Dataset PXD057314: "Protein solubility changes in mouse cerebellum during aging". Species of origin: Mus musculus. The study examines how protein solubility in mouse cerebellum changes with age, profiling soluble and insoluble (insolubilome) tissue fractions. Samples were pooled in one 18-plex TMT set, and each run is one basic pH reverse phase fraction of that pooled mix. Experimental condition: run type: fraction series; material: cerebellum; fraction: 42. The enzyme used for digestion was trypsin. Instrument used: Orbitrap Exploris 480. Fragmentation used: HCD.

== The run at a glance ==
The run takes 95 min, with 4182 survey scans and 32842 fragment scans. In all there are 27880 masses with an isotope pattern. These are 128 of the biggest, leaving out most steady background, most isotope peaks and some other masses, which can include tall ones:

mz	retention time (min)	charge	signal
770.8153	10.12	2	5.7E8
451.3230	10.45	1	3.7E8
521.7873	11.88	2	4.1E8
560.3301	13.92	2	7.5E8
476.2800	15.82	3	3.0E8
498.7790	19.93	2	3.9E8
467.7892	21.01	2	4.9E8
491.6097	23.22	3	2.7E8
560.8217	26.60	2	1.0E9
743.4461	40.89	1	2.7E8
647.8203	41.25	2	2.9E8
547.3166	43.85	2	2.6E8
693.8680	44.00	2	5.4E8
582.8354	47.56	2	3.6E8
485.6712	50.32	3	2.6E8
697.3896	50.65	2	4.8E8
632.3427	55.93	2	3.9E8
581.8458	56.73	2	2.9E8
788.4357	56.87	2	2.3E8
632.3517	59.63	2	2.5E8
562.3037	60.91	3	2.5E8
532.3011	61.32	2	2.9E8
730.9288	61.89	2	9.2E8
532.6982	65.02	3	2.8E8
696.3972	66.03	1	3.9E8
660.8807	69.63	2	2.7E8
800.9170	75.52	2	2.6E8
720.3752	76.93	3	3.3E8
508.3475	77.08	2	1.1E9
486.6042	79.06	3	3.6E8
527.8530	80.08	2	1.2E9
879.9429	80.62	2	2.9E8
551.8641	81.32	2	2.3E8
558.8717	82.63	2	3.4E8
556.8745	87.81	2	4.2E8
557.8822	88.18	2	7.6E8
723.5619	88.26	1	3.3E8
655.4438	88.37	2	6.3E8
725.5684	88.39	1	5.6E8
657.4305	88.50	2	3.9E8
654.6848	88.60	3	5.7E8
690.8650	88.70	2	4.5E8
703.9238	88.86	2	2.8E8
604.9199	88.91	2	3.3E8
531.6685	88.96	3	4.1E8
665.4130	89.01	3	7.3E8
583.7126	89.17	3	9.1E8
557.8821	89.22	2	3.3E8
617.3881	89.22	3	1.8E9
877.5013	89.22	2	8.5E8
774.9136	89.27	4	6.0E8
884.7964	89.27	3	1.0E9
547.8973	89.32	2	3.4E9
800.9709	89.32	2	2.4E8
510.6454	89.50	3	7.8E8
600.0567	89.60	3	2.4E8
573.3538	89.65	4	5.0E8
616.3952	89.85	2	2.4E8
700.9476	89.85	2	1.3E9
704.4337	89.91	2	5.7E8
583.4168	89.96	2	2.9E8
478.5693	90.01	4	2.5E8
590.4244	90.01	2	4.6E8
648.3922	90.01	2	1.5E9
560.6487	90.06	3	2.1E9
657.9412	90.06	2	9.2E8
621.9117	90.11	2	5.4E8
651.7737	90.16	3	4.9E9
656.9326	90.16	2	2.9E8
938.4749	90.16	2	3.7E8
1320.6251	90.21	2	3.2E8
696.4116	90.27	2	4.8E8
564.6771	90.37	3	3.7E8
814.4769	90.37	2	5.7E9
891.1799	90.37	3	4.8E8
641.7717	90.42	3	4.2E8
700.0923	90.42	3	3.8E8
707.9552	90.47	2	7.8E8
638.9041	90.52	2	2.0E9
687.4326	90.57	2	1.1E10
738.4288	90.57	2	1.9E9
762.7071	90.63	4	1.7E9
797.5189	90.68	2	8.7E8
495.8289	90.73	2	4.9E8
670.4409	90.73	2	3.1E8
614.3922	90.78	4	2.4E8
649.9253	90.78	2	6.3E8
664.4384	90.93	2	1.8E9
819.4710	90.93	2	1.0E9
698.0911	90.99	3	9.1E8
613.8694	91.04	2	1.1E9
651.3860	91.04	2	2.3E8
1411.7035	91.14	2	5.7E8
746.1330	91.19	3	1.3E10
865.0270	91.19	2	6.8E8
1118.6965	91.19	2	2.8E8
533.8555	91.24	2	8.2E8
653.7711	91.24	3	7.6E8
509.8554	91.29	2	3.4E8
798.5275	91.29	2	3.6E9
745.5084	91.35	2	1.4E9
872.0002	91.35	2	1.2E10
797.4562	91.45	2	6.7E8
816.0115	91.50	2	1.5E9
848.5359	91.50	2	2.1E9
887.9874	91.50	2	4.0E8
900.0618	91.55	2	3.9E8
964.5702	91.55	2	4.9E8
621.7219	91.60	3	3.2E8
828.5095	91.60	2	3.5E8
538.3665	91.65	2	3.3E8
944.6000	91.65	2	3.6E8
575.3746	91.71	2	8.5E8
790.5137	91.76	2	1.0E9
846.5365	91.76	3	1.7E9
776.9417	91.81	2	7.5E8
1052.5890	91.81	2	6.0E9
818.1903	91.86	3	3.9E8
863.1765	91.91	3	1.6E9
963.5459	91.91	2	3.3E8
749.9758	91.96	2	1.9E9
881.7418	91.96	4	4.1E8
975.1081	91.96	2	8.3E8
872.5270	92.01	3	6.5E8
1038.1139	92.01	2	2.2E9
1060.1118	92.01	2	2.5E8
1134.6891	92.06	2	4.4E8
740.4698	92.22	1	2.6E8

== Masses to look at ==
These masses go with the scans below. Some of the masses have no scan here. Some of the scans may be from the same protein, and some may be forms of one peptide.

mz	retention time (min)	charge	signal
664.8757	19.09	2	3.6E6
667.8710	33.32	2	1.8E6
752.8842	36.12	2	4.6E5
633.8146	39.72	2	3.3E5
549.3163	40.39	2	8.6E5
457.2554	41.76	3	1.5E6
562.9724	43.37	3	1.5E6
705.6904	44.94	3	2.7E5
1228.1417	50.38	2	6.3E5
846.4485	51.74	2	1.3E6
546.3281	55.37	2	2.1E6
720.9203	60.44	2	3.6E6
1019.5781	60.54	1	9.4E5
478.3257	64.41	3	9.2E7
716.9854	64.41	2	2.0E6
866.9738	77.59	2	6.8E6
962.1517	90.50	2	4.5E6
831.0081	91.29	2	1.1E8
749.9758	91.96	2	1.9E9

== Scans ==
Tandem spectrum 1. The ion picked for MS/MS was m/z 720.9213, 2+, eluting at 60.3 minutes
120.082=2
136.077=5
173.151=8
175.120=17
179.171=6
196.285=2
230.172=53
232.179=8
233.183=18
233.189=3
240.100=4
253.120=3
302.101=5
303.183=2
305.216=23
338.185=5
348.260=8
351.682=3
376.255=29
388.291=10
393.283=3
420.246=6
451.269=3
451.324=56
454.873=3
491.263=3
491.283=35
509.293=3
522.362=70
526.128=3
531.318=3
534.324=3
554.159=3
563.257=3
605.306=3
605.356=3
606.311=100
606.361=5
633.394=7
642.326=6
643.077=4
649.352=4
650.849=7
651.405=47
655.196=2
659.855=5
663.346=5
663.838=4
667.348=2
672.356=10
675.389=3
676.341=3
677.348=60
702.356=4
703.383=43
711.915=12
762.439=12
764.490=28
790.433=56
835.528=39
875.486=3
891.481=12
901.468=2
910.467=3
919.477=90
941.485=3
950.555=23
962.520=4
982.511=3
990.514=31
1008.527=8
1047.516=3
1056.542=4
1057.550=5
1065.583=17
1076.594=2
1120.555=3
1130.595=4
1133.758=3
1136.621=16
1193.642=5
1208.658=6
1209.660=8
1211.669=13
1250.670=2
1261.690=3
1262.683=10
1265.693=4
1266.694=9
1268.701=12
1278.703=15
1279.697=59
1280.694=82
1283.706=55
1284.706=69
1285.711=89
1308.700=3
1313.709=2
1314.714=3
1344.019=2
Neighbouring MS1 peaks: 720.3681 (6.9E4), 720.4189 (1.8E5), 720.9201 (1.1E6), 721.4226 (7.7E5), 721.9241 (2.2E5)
Assignment: [+304.2071]-ADDALEAK[+304.2071]
Confidence: 99%
From: C-Jun-amino-terminal kinase-interacting protein 1 (Mapk8ip1, Q9WVI9)
Interpreted peaks: y1 451.324 | y2 522.362 | y3 651.405 | y4 764.490 | y5 835.528 | y6 950.555 | y7 1065.583 | b1 376.255 | b2 491.283 | b3 606.311 | b4 677.348 | b5 790.433 | b6 919.477 | b7 990.514 | y3-H2O 633.394 | b6-H2O 901.468 | a1 348.260 | a4 649.352 | a5 762.439 | a6 891.481 | a7 962.520 | parent-H2O^2 711.915 | int(DDA) 302.101 | cleaved tag 305.216

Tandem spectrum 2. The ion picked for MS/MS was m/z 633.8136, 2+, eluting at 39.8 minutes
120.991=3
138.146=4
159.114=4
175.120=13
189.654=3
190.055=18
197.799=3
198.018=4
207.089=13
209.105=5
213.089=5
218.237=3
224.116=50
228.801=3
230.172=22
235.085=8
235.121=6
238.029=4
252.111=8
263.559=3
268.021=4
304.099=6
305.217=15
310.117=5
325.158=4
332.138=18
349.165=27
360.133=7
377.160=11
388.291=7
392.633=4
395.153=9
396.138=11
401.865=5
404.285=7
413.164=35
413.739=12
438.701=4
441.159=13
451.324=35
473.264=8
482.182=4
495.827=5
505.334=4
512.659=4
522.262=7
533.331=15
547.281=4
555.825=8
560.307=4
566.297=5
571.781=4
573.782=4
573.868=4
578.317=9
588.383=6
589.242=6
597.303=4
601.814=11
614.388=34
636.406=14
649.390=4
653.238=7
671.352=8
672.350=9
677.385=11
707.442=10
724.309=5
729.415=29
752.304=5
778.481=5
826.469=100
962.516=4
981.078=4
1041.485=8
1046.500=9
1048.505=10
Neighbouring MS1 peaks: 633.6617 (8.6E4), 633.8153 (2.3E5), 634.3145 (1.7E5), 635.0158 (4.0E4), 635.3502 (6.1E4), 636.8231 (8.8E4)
Assignment: [+42.0106]-M[+15.9949]NHPDYK[+304.2071]
Confidence: 99%
From: DIS3-like exonuclease 2 (Dis3l2, Q8CI75)
Interpreted peaks: y1 451.324 | y2 614.388 | y3 729.415 | y4 826.469 | y4^2 413.739 | b1 190.055 | b2 304.099 | b3 441.159 | b5 653.238 | y5-H2O^2 473.264 | b3-CH4SO 377.160 | b5-CH4SO 589.242 | b6-CH4SO 752.304 | a3 413.164 | parent-CH4SO^2 601.814 | int(NHP) 349.165 | cleaved tag 305.217

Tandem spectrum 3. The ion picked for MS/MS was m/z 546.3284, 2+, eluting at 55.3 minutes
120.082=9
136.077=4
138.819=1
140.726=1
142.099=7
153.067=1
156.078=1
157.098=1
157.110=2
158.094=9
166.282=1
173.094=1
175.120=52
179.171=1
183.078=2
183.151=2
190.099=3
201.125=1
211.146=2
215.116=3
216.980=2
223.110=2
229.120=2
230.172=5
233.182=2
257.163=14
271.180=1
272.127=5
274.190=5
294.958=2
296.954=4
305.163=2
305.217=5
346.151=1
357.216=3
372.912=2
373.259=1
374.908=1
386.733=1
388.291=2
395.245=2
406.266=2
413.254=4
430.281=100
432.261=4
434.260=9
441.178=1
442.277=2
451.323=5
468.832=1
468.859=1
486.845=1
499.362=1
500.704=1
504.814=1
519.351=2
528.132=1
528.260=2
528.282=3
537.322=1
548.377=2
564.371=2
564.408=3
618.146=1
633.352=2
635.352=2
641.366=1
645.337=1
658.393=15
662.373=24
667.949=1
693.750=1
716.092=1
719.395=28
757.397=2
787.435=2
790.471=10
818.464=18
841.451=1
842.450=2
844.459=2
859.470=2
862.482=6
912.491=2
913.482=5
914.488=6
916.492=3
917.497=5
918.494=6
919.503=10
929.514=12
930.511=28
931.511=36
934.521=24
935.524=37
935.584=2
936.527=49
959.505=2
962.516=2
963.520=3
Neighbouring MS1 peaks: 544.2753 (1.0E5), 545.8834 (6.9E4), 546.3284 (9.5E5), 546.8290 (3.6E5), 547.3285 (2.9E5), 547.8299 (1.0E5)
Assignment: [+304.2071]-ELDGVVR
Confidence: 95%
From: Zinc finger MYM-type protein 2 (Zmym2, Q9CU65)
Interpreted peaks: y1 175.120 | y2 274.190 | y3 373.259 | y4 430.281 | y6 658.393 | b1 434.260 | b3 662.373 | b4 719.395 | b5 818.464 | y1-H2O 157.110 | y1-NH3 158.094 | y2-NH3 257.163 | y4-NH3 413.254 | y5-NH3 528.282 | y6-NH3 641.366 | a1 406.266 | a2 519.351 | a5 790.471 | parent-H2O^2 537.322 | int(GV) 157.098 | int(LD-CO) 201.125 | int(LD) 229.120 | int(DGV) 272.127 | cleaved tag 305.217

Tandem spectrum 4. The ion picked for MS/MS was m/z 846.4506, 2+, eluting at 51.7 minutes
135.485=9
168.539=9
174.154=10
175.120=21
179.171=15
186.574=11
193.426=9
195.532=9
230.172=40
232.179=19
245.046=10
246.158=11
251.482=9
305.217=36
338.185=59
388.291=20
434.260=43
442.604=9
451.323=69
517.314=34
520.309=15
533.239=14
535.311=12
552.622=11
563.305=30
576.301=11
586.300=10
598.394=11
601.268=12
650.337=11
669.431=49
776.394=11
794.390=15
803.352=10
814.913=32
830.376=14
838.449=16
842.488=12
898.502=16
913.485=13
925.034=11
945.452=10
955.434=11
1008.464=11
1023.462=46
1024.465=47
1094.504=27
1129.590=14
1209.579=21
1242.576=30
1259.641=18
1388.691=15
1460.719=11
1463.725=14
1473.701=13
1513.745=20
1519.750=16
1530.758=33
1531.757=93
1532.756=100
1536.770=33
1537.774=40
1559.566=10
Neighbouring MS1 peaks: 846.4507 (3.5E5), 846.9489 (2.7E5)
Assignment: [+304.2071]-EESGSGGDAFK[+304.2071]
Confidence: 99%
From: Cadherin-22 (Cdh22, Q9WTP5)
Interpreted peaks: y1 451.323 | y2 598.394 | y3 669.431 | y6 898.502 | y9 1129.590 | b1 434.260 | b2 563.305 | b3 650.337 | b5 794.390 | b8 1023.462 | b9 1094.504 | a2 535.311 | cleaved tag 305.217 | b8 M+1 1024.465

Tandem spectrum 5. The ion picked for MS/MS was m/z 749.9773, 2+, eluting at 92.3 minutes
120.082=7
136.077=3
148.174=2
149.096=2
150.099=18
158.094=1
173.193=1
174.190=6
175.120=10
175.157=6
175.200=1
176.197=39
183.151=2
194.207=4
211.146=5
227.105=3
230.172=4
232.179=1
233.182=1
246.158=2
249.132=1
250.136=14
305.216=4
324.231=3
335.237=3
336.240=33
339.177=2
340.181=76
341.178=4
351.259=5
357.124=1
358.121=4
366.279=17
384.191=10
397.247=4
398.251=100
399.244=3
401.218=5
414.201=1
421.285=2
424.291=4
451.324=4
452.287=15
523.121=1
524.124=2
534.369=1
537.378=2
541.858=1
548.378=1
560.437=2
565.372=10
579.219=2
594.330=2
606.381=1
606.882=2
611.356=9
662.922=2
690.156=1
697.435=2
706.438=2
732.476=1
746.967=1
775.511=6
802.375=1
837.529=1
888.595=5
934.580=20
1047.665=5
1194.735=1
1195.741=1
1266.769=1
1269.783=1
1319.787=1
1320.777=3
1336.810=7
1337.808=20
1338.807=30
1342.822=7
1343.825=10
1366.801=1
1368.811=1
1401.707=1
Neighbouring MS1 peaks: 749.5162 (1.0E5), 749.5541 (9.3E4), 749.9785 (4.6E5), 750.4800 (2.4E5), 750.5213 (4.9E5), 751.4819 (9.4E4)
Assignment: [+304.2071]-FIPLIPIPER
Confidence: 99%
From: Contactin-1 (Cntn1, P12960)
Interpreted peaks: y1 175.120 | y3 401.218 | y5 611.356 | y7 837.529 | y8 934.580 | y9 1047.665 | b1 452.287 | b2 565.372 | b4 775.511 | b5 888.595 | y1-NH3 158.094 | y3-NH3 384.191 | y5-NH3 594.330 | a1 424.291 | a2 537.378 | immonium F 120.082 | cleaved tag 305.216

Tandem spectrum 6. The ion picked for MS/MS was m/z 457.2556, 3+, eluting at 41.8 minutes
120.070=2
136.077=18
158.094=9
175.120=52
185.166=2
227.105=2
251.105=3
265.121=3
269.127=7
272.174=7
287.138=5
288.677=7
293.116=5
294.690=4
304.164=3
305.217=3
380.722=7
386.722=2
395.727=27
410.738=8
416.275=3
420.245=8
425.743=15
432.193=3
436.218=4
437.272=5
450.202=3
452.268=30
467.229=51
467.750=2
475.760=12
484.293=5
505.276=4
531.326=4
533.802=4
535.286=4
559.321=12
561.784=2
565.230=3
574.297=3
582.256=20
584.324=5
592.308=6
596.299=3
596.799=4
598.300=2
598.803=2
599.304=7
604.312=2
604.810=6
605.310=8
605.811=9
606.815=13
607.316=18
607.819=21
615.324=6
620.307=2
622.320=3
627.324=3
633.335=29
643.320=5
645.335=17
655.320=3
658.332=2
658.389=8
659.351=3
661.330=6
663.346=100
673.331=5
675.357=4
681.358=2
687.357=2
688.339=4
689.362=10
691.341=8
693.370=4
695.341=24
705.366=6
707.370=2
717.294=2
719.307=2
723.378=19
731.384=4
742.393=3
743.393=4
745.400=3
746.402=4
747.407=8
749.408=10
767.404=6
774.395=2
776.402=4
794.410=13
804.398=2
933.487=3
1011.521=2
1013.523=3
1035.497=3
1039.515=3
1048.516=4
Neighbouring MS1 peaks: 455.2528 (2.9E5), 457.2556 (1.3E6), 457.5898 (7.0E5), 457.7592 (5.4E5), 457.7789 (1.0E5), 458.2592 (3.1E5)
Assignment: [+304.2071]-DRVLDYER
Confidence: 99%
From: YLP motif-containing protein 1 (Ylpm1, D3YWX2)
Interpreted peaks: y1 175.120 | y2 304.164 | y3 467.229 | y4 582.256 | y5 695.341 | y6 794.410 | y7^2 475.760 | b1 420.245 | b2^2 288.677 | b5^2 452.268 | b6^2 533.802 | y1-NH3 158.094 | y2-NH3 287.138 | y3-NH3 450.202 | y4-NH3 565.230 | y6-H2O 776.402 | y7-NH3 933.487 | b2-NH3 559.321 | b3-NH3 658.389 | int(RVLD) 484.293 | immonium Y 136.077 | cleaved tag 305.217

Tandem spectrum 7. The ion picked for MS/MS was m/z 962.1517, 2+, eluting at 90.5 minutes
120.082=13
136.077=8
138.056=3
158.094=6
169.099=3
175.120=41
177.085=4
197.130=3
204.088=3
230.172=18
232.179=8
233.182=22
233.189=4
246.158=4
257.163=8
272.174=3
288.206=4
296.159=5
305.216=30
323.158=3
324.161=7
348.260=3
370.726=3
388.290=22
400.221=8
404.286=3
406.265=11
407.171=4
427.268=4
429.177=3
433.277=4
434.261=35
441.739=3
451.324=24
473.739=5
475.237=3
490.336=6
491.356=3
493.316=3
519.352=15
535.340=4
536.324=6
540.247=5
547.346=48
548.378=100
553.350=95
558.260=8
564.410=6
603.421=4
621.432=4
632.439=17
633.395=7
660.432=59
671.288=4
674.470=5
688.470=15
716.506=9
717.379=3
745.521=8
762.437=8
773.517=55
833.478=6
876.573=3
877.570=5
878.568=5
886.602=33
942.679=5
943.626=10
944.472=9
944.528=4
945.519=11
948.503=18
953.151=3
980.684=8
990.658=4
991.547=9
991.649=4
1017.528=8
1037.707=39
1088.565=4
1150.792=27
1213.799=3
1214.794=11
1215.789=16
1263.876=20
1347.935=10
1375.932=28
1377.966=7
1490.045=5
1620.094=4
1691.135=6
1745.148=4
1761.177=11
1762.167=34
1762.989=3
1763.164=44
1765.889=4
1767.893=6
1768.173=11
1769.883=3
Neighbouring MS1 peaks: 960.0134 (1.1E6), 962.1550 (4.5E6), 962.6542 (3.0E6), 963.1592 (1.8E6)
Assignment: [+304.2071]-ELILLGK[+304.2071]PK[+304.2071]
Confidence: 99%
From: Transcription factor A, mitochondrial (Tfam, P40630)
Interpreted peaks: y1 451.324 | y2 548.378 | y3 980.684 | y4 1037.707 | y4^2 519.352 | y5 1150.792 | y6 1263.876 | y6^2 632.439 | y8 1490.045 | y8^2 745.521 | b1 434.261 | b2 547.346 | b3 660.432 | b4 773.517 | b5 886.602 | b6 943.626 | b7 1375.932 | b7^2 688.470 | a1 406.265 | a7 1347.935 | parent-H2O^2 953.151 | int(GK[+304.2071]) 490.336 | int(LGK[+304.2071]) 603.421 | int(LLGK[+304.2071]) 716.506 | cleaved tag 305.216

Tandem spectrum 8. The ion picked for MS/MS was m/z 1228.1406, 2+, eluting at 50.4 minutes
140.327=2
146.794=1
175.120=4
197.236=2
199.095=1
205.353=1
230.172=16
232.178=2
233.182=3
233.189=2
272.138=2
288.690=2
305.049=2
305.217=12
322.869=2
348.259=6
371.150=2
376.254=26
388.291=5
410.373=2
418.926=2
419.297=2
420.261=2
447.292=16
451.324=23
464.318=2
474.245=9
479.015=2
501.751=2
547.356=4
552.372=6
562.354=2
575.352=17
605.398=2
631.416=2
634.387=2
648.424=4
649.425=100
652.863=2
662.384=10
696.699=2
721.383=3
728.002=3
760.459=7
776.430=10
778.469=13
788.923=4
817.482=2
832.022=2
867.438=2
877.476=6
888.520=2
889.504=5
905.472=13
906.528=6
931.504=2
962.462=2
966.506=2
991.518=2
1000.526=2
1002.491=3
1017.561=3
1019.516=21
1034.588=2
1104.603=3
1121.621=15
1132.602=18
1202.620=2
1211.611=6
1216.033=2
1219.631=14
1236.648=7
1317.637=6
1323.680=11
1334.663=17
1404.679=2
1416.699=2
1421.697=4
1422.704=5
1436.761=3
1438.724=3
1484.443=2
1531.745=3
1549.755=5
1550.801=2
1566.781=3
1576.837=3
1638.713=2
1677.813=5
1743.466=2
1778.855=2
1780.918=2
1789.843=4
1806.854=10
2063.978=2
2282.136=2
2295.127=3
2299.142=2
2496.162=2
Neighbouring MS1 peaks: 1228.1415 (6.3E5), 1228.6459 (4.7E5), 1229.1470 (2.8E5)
Assignment: [+304.2071]-AAQSNENLSDSQQEPTK[+304.2071]
Confidence: 99%
From: YLP motif-containing protein 1 (Ylpm1, D3YWX2)
Interpreted peaks: y1 451.324 | y2 552.372 | y3 649.425 | y4 778.469 | y5 906.528 | y6 1034.588 | y7 1121.621 | y8 1236.648 | y9 1323.680 | y10 1436.761 | y11 1550.801 | b1 376.254 | b2 447.292 | b3 575.352 | b4 662.384 | b5 776.430 | b6 905.472 | b7 1019.516 | b8 1132.602 | b9 1219.631 | b10 1334.663 | b11 1421.697 | b12 1549.755 | b13 1677.813 | b14 1806.854 | y3-H2O 631.416 | y4-H2O 760.459 | y5-H2O 888.520 | y5-NH3 889.504 | y6-NH3 1017.561 | y7-NH3 1104.603 | b7-NH3 1002.491 | b10-NH3 1317.637 | b11-NH3 1404.679 | b12-H2O 1531.745 | b14-NH3 1789.843 | a1 348.259 | a2 419.297 | a3 547.356 | a4 634.387 | a6 877.476 | a7 991.518 | a14 1778.855 | cleaved tag 305.217 | b11 M+1 1422.704

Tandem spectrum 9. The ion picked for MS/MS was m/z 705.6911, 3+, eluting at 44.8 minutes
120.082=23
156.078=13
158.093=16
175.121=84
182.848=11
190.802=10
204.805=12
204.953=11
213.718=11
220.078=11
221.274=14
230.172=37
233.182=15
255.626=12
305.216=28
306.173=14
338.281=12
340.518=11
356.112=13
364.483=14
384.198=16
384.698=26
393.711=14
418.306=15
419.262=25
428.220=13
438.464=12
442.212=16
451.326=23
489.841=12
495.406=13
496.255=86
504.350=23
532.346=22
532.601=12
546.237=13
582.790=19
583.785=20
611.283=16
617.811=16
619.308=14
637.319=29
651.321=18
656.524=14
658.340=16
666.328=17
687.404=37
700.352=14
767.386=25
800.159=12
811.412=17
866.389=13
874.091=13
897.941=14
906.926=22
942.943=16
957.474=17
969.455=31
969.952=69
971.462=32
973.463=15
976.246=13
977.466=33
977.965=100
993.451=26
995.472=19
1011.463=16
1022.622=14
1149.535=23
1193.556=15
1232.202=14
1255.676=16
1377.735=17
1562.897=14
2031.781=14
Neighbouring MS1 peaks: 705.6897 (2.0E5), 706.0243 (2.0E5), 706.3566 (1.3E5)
Assignment: [+304.2071]-GGISSGGEGVQDRDSSFR
Confidence: 90%
From: A-kinase anchor protein 8 (Akap8, Q9DBR0)
Interpreted peaks: y1 175.121 | y4 496.255 | y5 611.283 | y6 767.386 | y6^2 384.198 | y10^2 583.785 | b2 419.262 | b3 532.346 | y1-NH3 158.093 | y8-NH3 993.451 | y10-NH3 1149.535 | a3 504.350 | immonium F 120.082 | cleaved tag 305.216

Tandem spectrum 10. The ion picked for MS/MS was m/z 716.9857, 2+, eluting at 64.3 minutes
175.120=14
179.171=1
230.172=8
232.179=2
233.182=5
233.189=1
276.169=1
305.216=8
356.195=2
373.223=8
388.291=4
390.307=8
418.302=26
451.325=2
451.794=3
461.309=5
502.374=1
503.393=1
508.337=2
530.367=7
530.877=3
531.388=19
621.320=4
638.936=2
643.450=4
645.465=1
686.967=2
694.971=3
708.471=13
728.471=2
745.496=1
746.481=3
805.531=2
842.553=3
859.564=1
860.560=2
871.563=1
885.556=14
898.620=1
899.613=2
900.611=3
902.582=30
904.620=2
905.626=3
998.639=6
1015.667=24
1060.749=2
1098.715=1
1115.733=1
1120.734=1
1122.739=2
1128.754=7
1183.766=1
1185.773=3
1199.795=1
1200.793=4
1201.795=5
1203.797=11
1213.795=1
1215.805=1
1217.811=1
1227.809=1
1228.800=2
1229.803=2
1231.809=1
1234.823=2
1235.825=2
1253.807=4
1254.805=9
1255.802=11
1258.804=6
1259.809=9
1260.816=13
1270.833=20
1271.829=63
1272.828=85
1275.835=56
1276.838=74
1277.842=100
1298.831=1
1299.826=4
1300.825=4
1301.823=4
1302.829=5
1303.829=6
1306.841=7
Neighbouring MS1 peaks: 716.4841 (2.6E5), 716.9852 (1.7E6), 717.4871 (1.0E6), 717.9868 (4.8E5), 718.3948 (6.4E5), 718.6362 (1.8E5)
Assignment: [+304.2071]-ILPK[+304.2071]PTR
Confidence: 99%
From: Small ribosomal subunit protein eS7 (Rps7, P62082)
Interpreted peaks: y1 175.120 | y2 276.169 | y3 373.223 | y4 805.531 | y5 902.582 | y5^2 451.794 | y6 1015.667 | y6^2 508.337 | b1 418.302 | b2 531.388 | b4 1060.749 | b4^2 530.877 | y3-NH3 356.195 | y5-NH3 885.556 | y6-NH3 998.639 | a1 390.307 | a2 503.393 | parent-NH3^2 708.471 | int(LPK[+304.2071]) 643.450 | int(PK[+304.2071]PT) 728.471 | cleaved tag 305.216

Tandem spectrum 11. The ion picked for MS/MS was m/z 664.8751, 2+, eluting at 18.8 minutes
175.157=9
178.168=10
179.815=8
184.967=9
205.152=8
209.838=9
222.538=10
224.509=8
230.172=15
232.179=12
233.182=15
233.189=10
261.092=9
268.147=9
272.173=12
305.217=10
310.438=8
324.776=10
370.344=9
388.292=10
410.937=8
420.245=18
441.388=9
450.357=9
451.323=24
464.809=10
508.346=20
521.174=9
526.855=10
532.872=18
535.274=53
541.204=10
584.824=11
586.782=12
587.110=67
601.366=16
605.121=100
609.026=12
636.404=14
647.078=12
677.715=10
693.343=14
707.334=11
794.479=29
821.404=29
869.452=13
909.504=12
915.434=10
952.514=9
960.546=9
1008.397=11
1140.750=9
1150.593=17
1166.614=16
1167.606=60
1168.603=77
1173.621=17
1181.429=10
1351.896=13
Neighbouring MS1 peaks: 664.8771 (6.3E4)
Assignment: [+304.2071]-DDSAQGK[+304.2071]
Confidence: 99%
From: Transcription factor A, mitochondrial (Tfam, P40630)
Interpreted peaks: y1 451.323 | y2 508.346 | y3 636.404 | y5 794.479 | y6 909.504 | b1 420.245 | b2 535.274 | b4 693.343 | b5 821.404 | cleaved tag 305.217

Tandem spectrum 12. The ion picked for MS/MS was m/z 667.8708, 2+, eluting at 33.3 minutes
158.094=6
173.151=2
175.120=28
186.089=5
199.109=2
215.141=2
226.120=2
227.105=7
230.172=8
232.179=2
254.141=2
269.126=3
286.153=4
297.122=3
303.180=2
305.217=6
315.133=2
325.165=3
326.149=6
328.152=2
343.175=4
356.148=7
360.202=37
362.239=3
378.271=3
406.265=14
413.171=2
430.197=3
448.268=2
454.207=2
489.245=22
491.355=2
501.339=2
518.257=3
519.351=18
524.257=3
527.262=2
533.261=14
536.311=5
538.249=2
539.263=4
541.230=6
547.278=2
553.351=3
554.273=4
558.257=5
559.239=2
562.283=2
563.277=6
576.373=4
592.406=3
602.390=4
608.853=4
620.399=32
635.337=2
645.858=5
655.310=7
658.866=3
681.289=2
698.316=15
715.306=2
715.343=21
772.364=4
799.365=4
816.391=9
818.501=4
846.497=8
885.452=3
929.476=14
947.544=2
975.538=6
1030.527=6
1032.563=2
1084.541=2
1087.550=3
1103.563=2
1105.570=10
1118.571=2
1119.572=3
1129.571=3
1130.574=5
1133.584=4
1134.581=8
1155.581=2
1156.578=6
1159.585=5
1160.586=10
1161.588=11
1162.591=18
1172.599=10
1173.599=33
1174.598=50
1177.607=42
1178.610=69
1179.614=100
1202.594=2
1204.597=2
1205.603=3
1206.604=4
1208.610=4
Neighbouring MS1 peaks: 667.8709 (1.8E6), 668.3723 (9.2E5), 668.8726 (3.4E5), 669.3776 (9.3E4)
Assignment: [+304.2071]-TLTPEEGQR
Confidence: 99%
From: Signal transducer and activator of transcription (Stat2, Q3UDU1)
Interpreted peaks: y1 175.120 | y2 303.180 | y3 360.202 | y4 489.245 | y6 715.343 | y7 816.391 | y8 929.476 | b1 406.265 | b2 519.351 | b3 620.399 | b5 846.497 | b6 975.538 | b7 1032.563 | y1-NH3 158.094 | y2-NH3 286.153 | y3-NH3 343.175 | y6-NH3 698.316 | y7-NH3 799.365 | b2-H2O 501.339 | b3-H2O 602.390 | a1 378.271 | a2 491.355 | a3 592.406 | a5 818.501 | a6 947.544 | parent-H2O^2 658.866 | int(EGQ-H2O) 297.122 | int(EGQ) 315.133 | int(TPE) 328.152 | int(PEE) 356.148 | int(PEEG) 413.171 | int(PEEGQ) 541.230 | cleaved tag 305.217

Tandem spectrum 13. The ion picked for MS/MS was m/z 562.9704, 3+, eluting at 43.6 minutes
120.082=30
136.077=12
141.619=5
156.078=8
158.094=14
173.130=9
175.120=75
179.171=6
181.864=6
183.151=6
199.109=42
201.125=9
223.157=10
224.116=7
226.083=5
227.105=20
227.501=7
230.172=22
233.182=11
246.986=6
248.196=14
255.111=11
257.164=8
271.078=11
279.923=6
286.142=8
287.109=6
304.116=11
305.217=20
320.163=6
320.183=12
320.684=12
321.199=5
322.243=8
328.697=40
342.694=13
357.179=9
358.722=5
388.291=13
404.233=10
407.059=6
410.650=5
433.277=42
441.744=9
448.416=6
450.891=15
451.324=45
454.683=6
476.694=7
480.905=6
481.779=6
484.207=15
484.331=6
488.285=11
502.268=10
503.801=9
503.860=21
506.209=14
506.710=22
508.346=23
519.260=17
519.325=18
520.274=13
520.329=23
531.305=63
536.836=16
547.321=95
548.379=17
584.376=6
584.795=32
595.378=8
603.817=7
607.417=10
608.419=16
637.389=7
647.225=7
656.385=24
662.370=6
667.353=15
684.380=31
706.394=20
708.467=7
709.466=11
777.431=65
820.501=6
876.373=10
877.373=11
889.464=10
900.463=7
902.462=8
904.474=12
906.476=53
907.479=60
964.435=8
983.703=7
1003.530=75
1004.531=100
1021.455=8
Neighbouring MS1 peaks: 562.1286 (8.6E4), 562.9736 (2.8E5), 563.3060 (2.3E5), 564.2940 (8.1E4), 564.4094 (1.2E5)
Assignment: [+304.2071]-QNHPEAGEVFVR
Confidence: 99%
From: Histone lysine acetyltransferase CREBBP (Crebbp, P45481)
Interpreted peaks: y1 175.120 | y4 520.329 | y6 706.394 | y7 777.431 | y8 906.476 | y9 1003.530 | y9^2 502.268 | b1 433.277 | b2 547.321 | b3 684.380 | b3^2 342.694 | y1-NH3 158.094 | y2-NH3 257.164 | y3-NH3 404.233 | b3-NH3 667.353 | a2 519.325 | a3 656.385 | int(GEV) 286.142 | int(AGEV) 357.179 | int(PEAGE) 484.207 | immonium F 120.082 | cleaved tag 305.217 | y8 M+1 907.479

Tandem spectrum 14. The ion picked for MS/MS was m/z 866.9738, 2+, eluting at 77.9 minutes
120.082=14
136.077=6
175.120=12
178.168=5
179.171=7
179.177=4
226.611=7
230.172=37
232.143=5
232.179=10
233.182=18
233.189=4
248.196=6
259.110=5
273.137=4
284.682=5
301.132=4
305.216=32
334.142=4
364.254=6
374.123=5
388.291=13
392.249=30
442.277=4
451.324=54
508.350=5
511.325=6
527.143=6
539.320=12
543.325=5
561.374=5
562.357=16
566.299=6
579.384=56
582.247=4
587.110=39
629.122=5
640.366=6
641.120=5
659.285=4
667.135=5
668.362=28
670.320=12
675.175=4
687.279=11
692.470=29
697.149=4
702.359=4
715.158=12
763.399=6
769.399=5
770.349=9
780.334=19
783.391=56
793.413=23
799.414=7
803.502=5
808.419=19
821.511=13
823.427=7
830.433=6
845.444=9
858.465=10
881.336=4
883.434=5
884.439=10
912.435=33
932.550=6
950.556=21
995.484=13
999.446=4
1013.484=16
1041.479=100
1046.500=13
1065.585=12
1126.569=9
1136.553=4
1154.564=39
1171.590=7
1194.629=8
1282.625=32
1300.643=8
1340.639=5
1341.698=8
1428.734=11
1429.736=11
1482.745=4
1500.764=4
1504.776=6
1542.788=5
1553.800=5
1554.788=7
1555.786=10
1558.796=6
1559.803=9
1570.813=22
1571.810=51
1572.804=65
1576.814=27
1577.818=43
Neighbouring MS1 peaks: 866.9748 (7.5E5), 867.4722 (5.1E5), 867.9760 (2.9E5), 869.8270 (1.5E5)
Assignment: [+304.2071]-SFEDEEIQK[+304.2071]
Confidence: 99%
From: A-kinase anchor protein 8 (Akap8, Q9DBR0)
Interpreted peaks: y1 451.324 | y2 579.384 | y3 692.470 | y4 821.511 | y5 950.556 | y6 1065.585 | y7 1194.629 | y8 1341.698 | b1 392.249 | b2 539.320 | b3 668.362 | b4 783.391 | b5 912.435 | b6 1041.479 | b7 1154.564 | b8 1282.625 | y2-H2O 561.374 | y2-NH3 562.357 | y4-H2O 803.502 | y5-H2O 932.550 | b7-H2O 1136.553 | a1 364.254 | a2 511.325 | a3 640.366 | a5 884.439 | a6 1013.484 | a7 1126.569 | parent-NH3^2 858.465 | int(EDE) 374.123 | immonium F 120.082 | cleaved tag 305.216

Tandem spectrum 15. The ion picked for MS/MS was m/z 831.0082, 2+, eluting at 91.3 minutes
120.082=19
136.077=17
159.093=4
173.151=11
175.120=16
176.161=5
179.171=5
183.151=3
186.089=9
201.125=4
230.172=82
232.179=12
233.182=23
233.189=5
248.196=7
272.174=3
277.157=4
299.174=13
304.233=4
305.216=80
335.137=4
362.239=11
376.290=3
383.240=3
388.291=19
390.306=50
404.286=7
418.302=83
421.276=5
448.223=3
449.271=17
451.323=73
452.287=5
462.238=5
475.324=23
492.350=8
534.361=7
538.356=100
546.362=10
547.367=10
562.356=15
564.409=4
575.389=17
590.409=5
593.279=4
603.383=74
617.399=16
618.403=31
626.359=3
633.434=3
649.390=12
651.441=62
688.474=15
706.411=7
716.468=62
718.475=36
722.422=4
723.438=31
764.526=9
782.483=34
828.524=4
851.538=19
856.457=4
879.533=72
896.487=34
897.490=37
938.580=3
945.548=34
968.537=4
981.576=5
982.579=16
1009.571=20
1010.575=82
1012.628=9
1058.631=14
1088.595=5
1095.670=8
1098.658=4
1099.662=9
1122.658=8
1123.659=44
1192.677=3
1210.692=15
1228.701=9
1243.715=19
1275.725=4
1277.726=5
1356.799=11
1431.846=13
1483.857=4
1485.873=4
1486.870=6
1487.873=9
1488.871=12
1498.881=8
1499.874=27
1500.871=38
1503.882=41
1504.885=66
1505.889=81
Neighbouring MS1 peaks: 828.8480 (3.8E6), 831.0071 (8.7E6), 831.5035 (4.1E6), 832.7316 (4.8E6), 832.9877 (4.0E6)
Assignment: [+304.2071]-IGQLYMISK[+304.2071]
Confidence: 99%
From: Cytoplasmic phosphatidylinositol transfer protein 1 (Pitpnc1, Q8K4R4)
Interpreted peaks: y1 451.323 | y2 538.356 | y3 651.441 | y4 782.483 | y5 945.548 | y6 1058.631 | y8 1243.715 | b1 418.302 | b2 475.324 | b3 603.383 | b4 716.468 | b5 879.533 | b6 1010.575 | b7 1123.659 | b8 1210.692 | y3-H2O 633.434 | b8-H2O 1192.677 | a1 390.306 | a3 575.389 | a4 688.474 | a5 851.538 | a6 982.579 | a7 1095.670 | int(GQ) 186.089 | int(IS) 201.125 | int(LY) 277.157 | int(GQL) 299.174 | int(GQLY) 462.238 | immonium Y 136.077 | cleaved tag 305.216

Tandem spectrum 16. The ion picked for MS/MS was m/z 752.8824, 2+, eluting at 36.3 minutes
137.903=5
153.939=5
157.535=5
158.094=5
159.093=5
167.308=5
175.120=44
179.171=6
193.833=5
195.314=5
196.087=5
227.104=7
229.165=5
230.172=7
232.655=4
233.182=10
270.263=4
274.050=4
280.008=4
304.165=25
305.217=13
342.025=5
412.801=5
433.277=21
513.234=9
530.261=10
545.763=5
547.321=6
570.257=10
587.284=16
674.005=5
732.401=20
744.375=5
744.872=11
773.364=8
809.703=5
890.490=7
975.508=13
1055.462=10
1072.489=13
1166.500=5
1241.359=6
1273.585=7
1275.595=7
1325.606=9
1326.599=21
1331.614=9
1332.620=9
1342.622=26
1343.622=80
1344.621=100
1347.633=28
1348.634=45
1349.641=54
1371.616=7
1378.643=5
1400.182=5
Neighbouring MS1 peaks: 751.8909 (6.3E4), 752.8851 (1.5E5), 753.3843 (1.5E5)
Assignment: [+304.2071]-QNGQWGPEER
Confidence: 99%
From: Galectin-9 (Lgals9, O08573)
Interpreted peaks: y1 175.120 | y2 304.165 | y4 530.261 | y5 587.284 | y6 773.364 | y9 1072.489 | b1 433.277 | b2 547.321 | b4 732.401 | b6 975.508 | y1-NH3 158.094 | y4-NH3 513.234 | y5-NH3 570.257 | y9-NH3 1055.462 | parent-NH3^2 744.375 | immonium W 159.093 | cleaved tag 305.217

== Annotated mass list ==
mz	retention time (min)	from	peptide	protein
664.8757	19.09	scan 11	[+304.2071]-DDSAQGK[+304.2071]	Tfam
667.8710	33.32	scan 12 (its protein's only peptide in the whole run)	[+304.2071]-TLTPEEGQR	Stat2 (rests on one peptide)
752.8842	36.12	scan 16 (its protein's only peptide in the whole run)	[+304.2071]-QNGQWGPEER	Lgals9 (rests on one peptide)
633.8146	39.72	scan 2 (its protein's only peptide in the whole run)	[+42.0106]-M[+15.9949]NHPDYK[+304.2071]	Dis3l2 (rests on one peptide)
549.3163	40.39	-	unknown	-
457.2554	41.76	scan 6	[+304.2071]-DRVLDYER	Ylpm1
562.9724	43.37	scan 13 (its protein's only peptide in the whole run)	[+304.2071]-QNHPEAGEVFVR	Crebbp (rests on one peptide)
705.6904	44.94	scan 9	[+304.2071]-GGISSGGEGVQDRDSSFR	Akap8
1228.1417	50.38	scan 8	[+304.2071]-AAQSNENLSDSQQEPTK[+304.2071]	Ylpm1
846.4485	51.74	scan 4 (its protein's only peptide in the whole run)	[+304.2071]-EESGSGGDAFK[+304.2071]	Cdh22 (rests on one peptide)
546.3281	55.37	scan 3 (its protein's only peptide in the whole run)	[+304.2071]-ELDGVVR	Zmym2 (rests on one peptide)
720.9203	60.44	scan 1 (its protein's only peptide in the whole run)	[+304.2071]-ADDALEAK[+304.2071]	Mapk8ip1 (rests on one peptide)
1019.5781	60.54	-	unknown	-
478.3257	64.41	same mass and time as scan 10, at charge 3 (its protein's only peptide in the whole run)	[+304.2071]-ILPK[+304.2071]PTR	Rps7 (rests on one peptide)
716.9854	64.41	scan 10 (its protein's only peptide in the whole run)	[+304.2071]-ILPK[+304.2071]PTR	Rps7 (rests on one peptide)
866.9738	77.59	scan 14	[+304.2071]-SFEDEEIQK[+304.2071]	Akap8
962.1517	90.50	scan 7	[+304.2071]-ELILLGK[+304.2071]PK[+304.2071]	Tfam
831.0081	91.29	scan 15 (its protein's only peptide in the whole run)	[+304.2071]-IGQLYMISK[+304.2071]	Pitpnc1 (rests on one peptide)
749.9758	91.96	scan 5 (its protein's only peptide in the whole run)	[+304.2071]-FIPLIPIPER	Cntn1 (rests on one peptide)

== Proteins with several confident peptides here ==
- Scans 6 and 8: 2 peptides of YLP motif-containing protein 1 (Ylpm1, D3YWX2). These scans cover residues 894-910 and 1716-1723 of its 2139 residues.
- Scans 7 and 11: 2 peptides of Transcription factor A, mitochondrial (Tfam, P40630). These scans cover residues 147-155 and 174-180 of its 243 residues.
- Scans 9 and 14: 2 peptides of A-kinase anchor protein 8 (Akap8, Q9DBR0). These scans cover residues 110-127 and 396-404 of its 687 residues.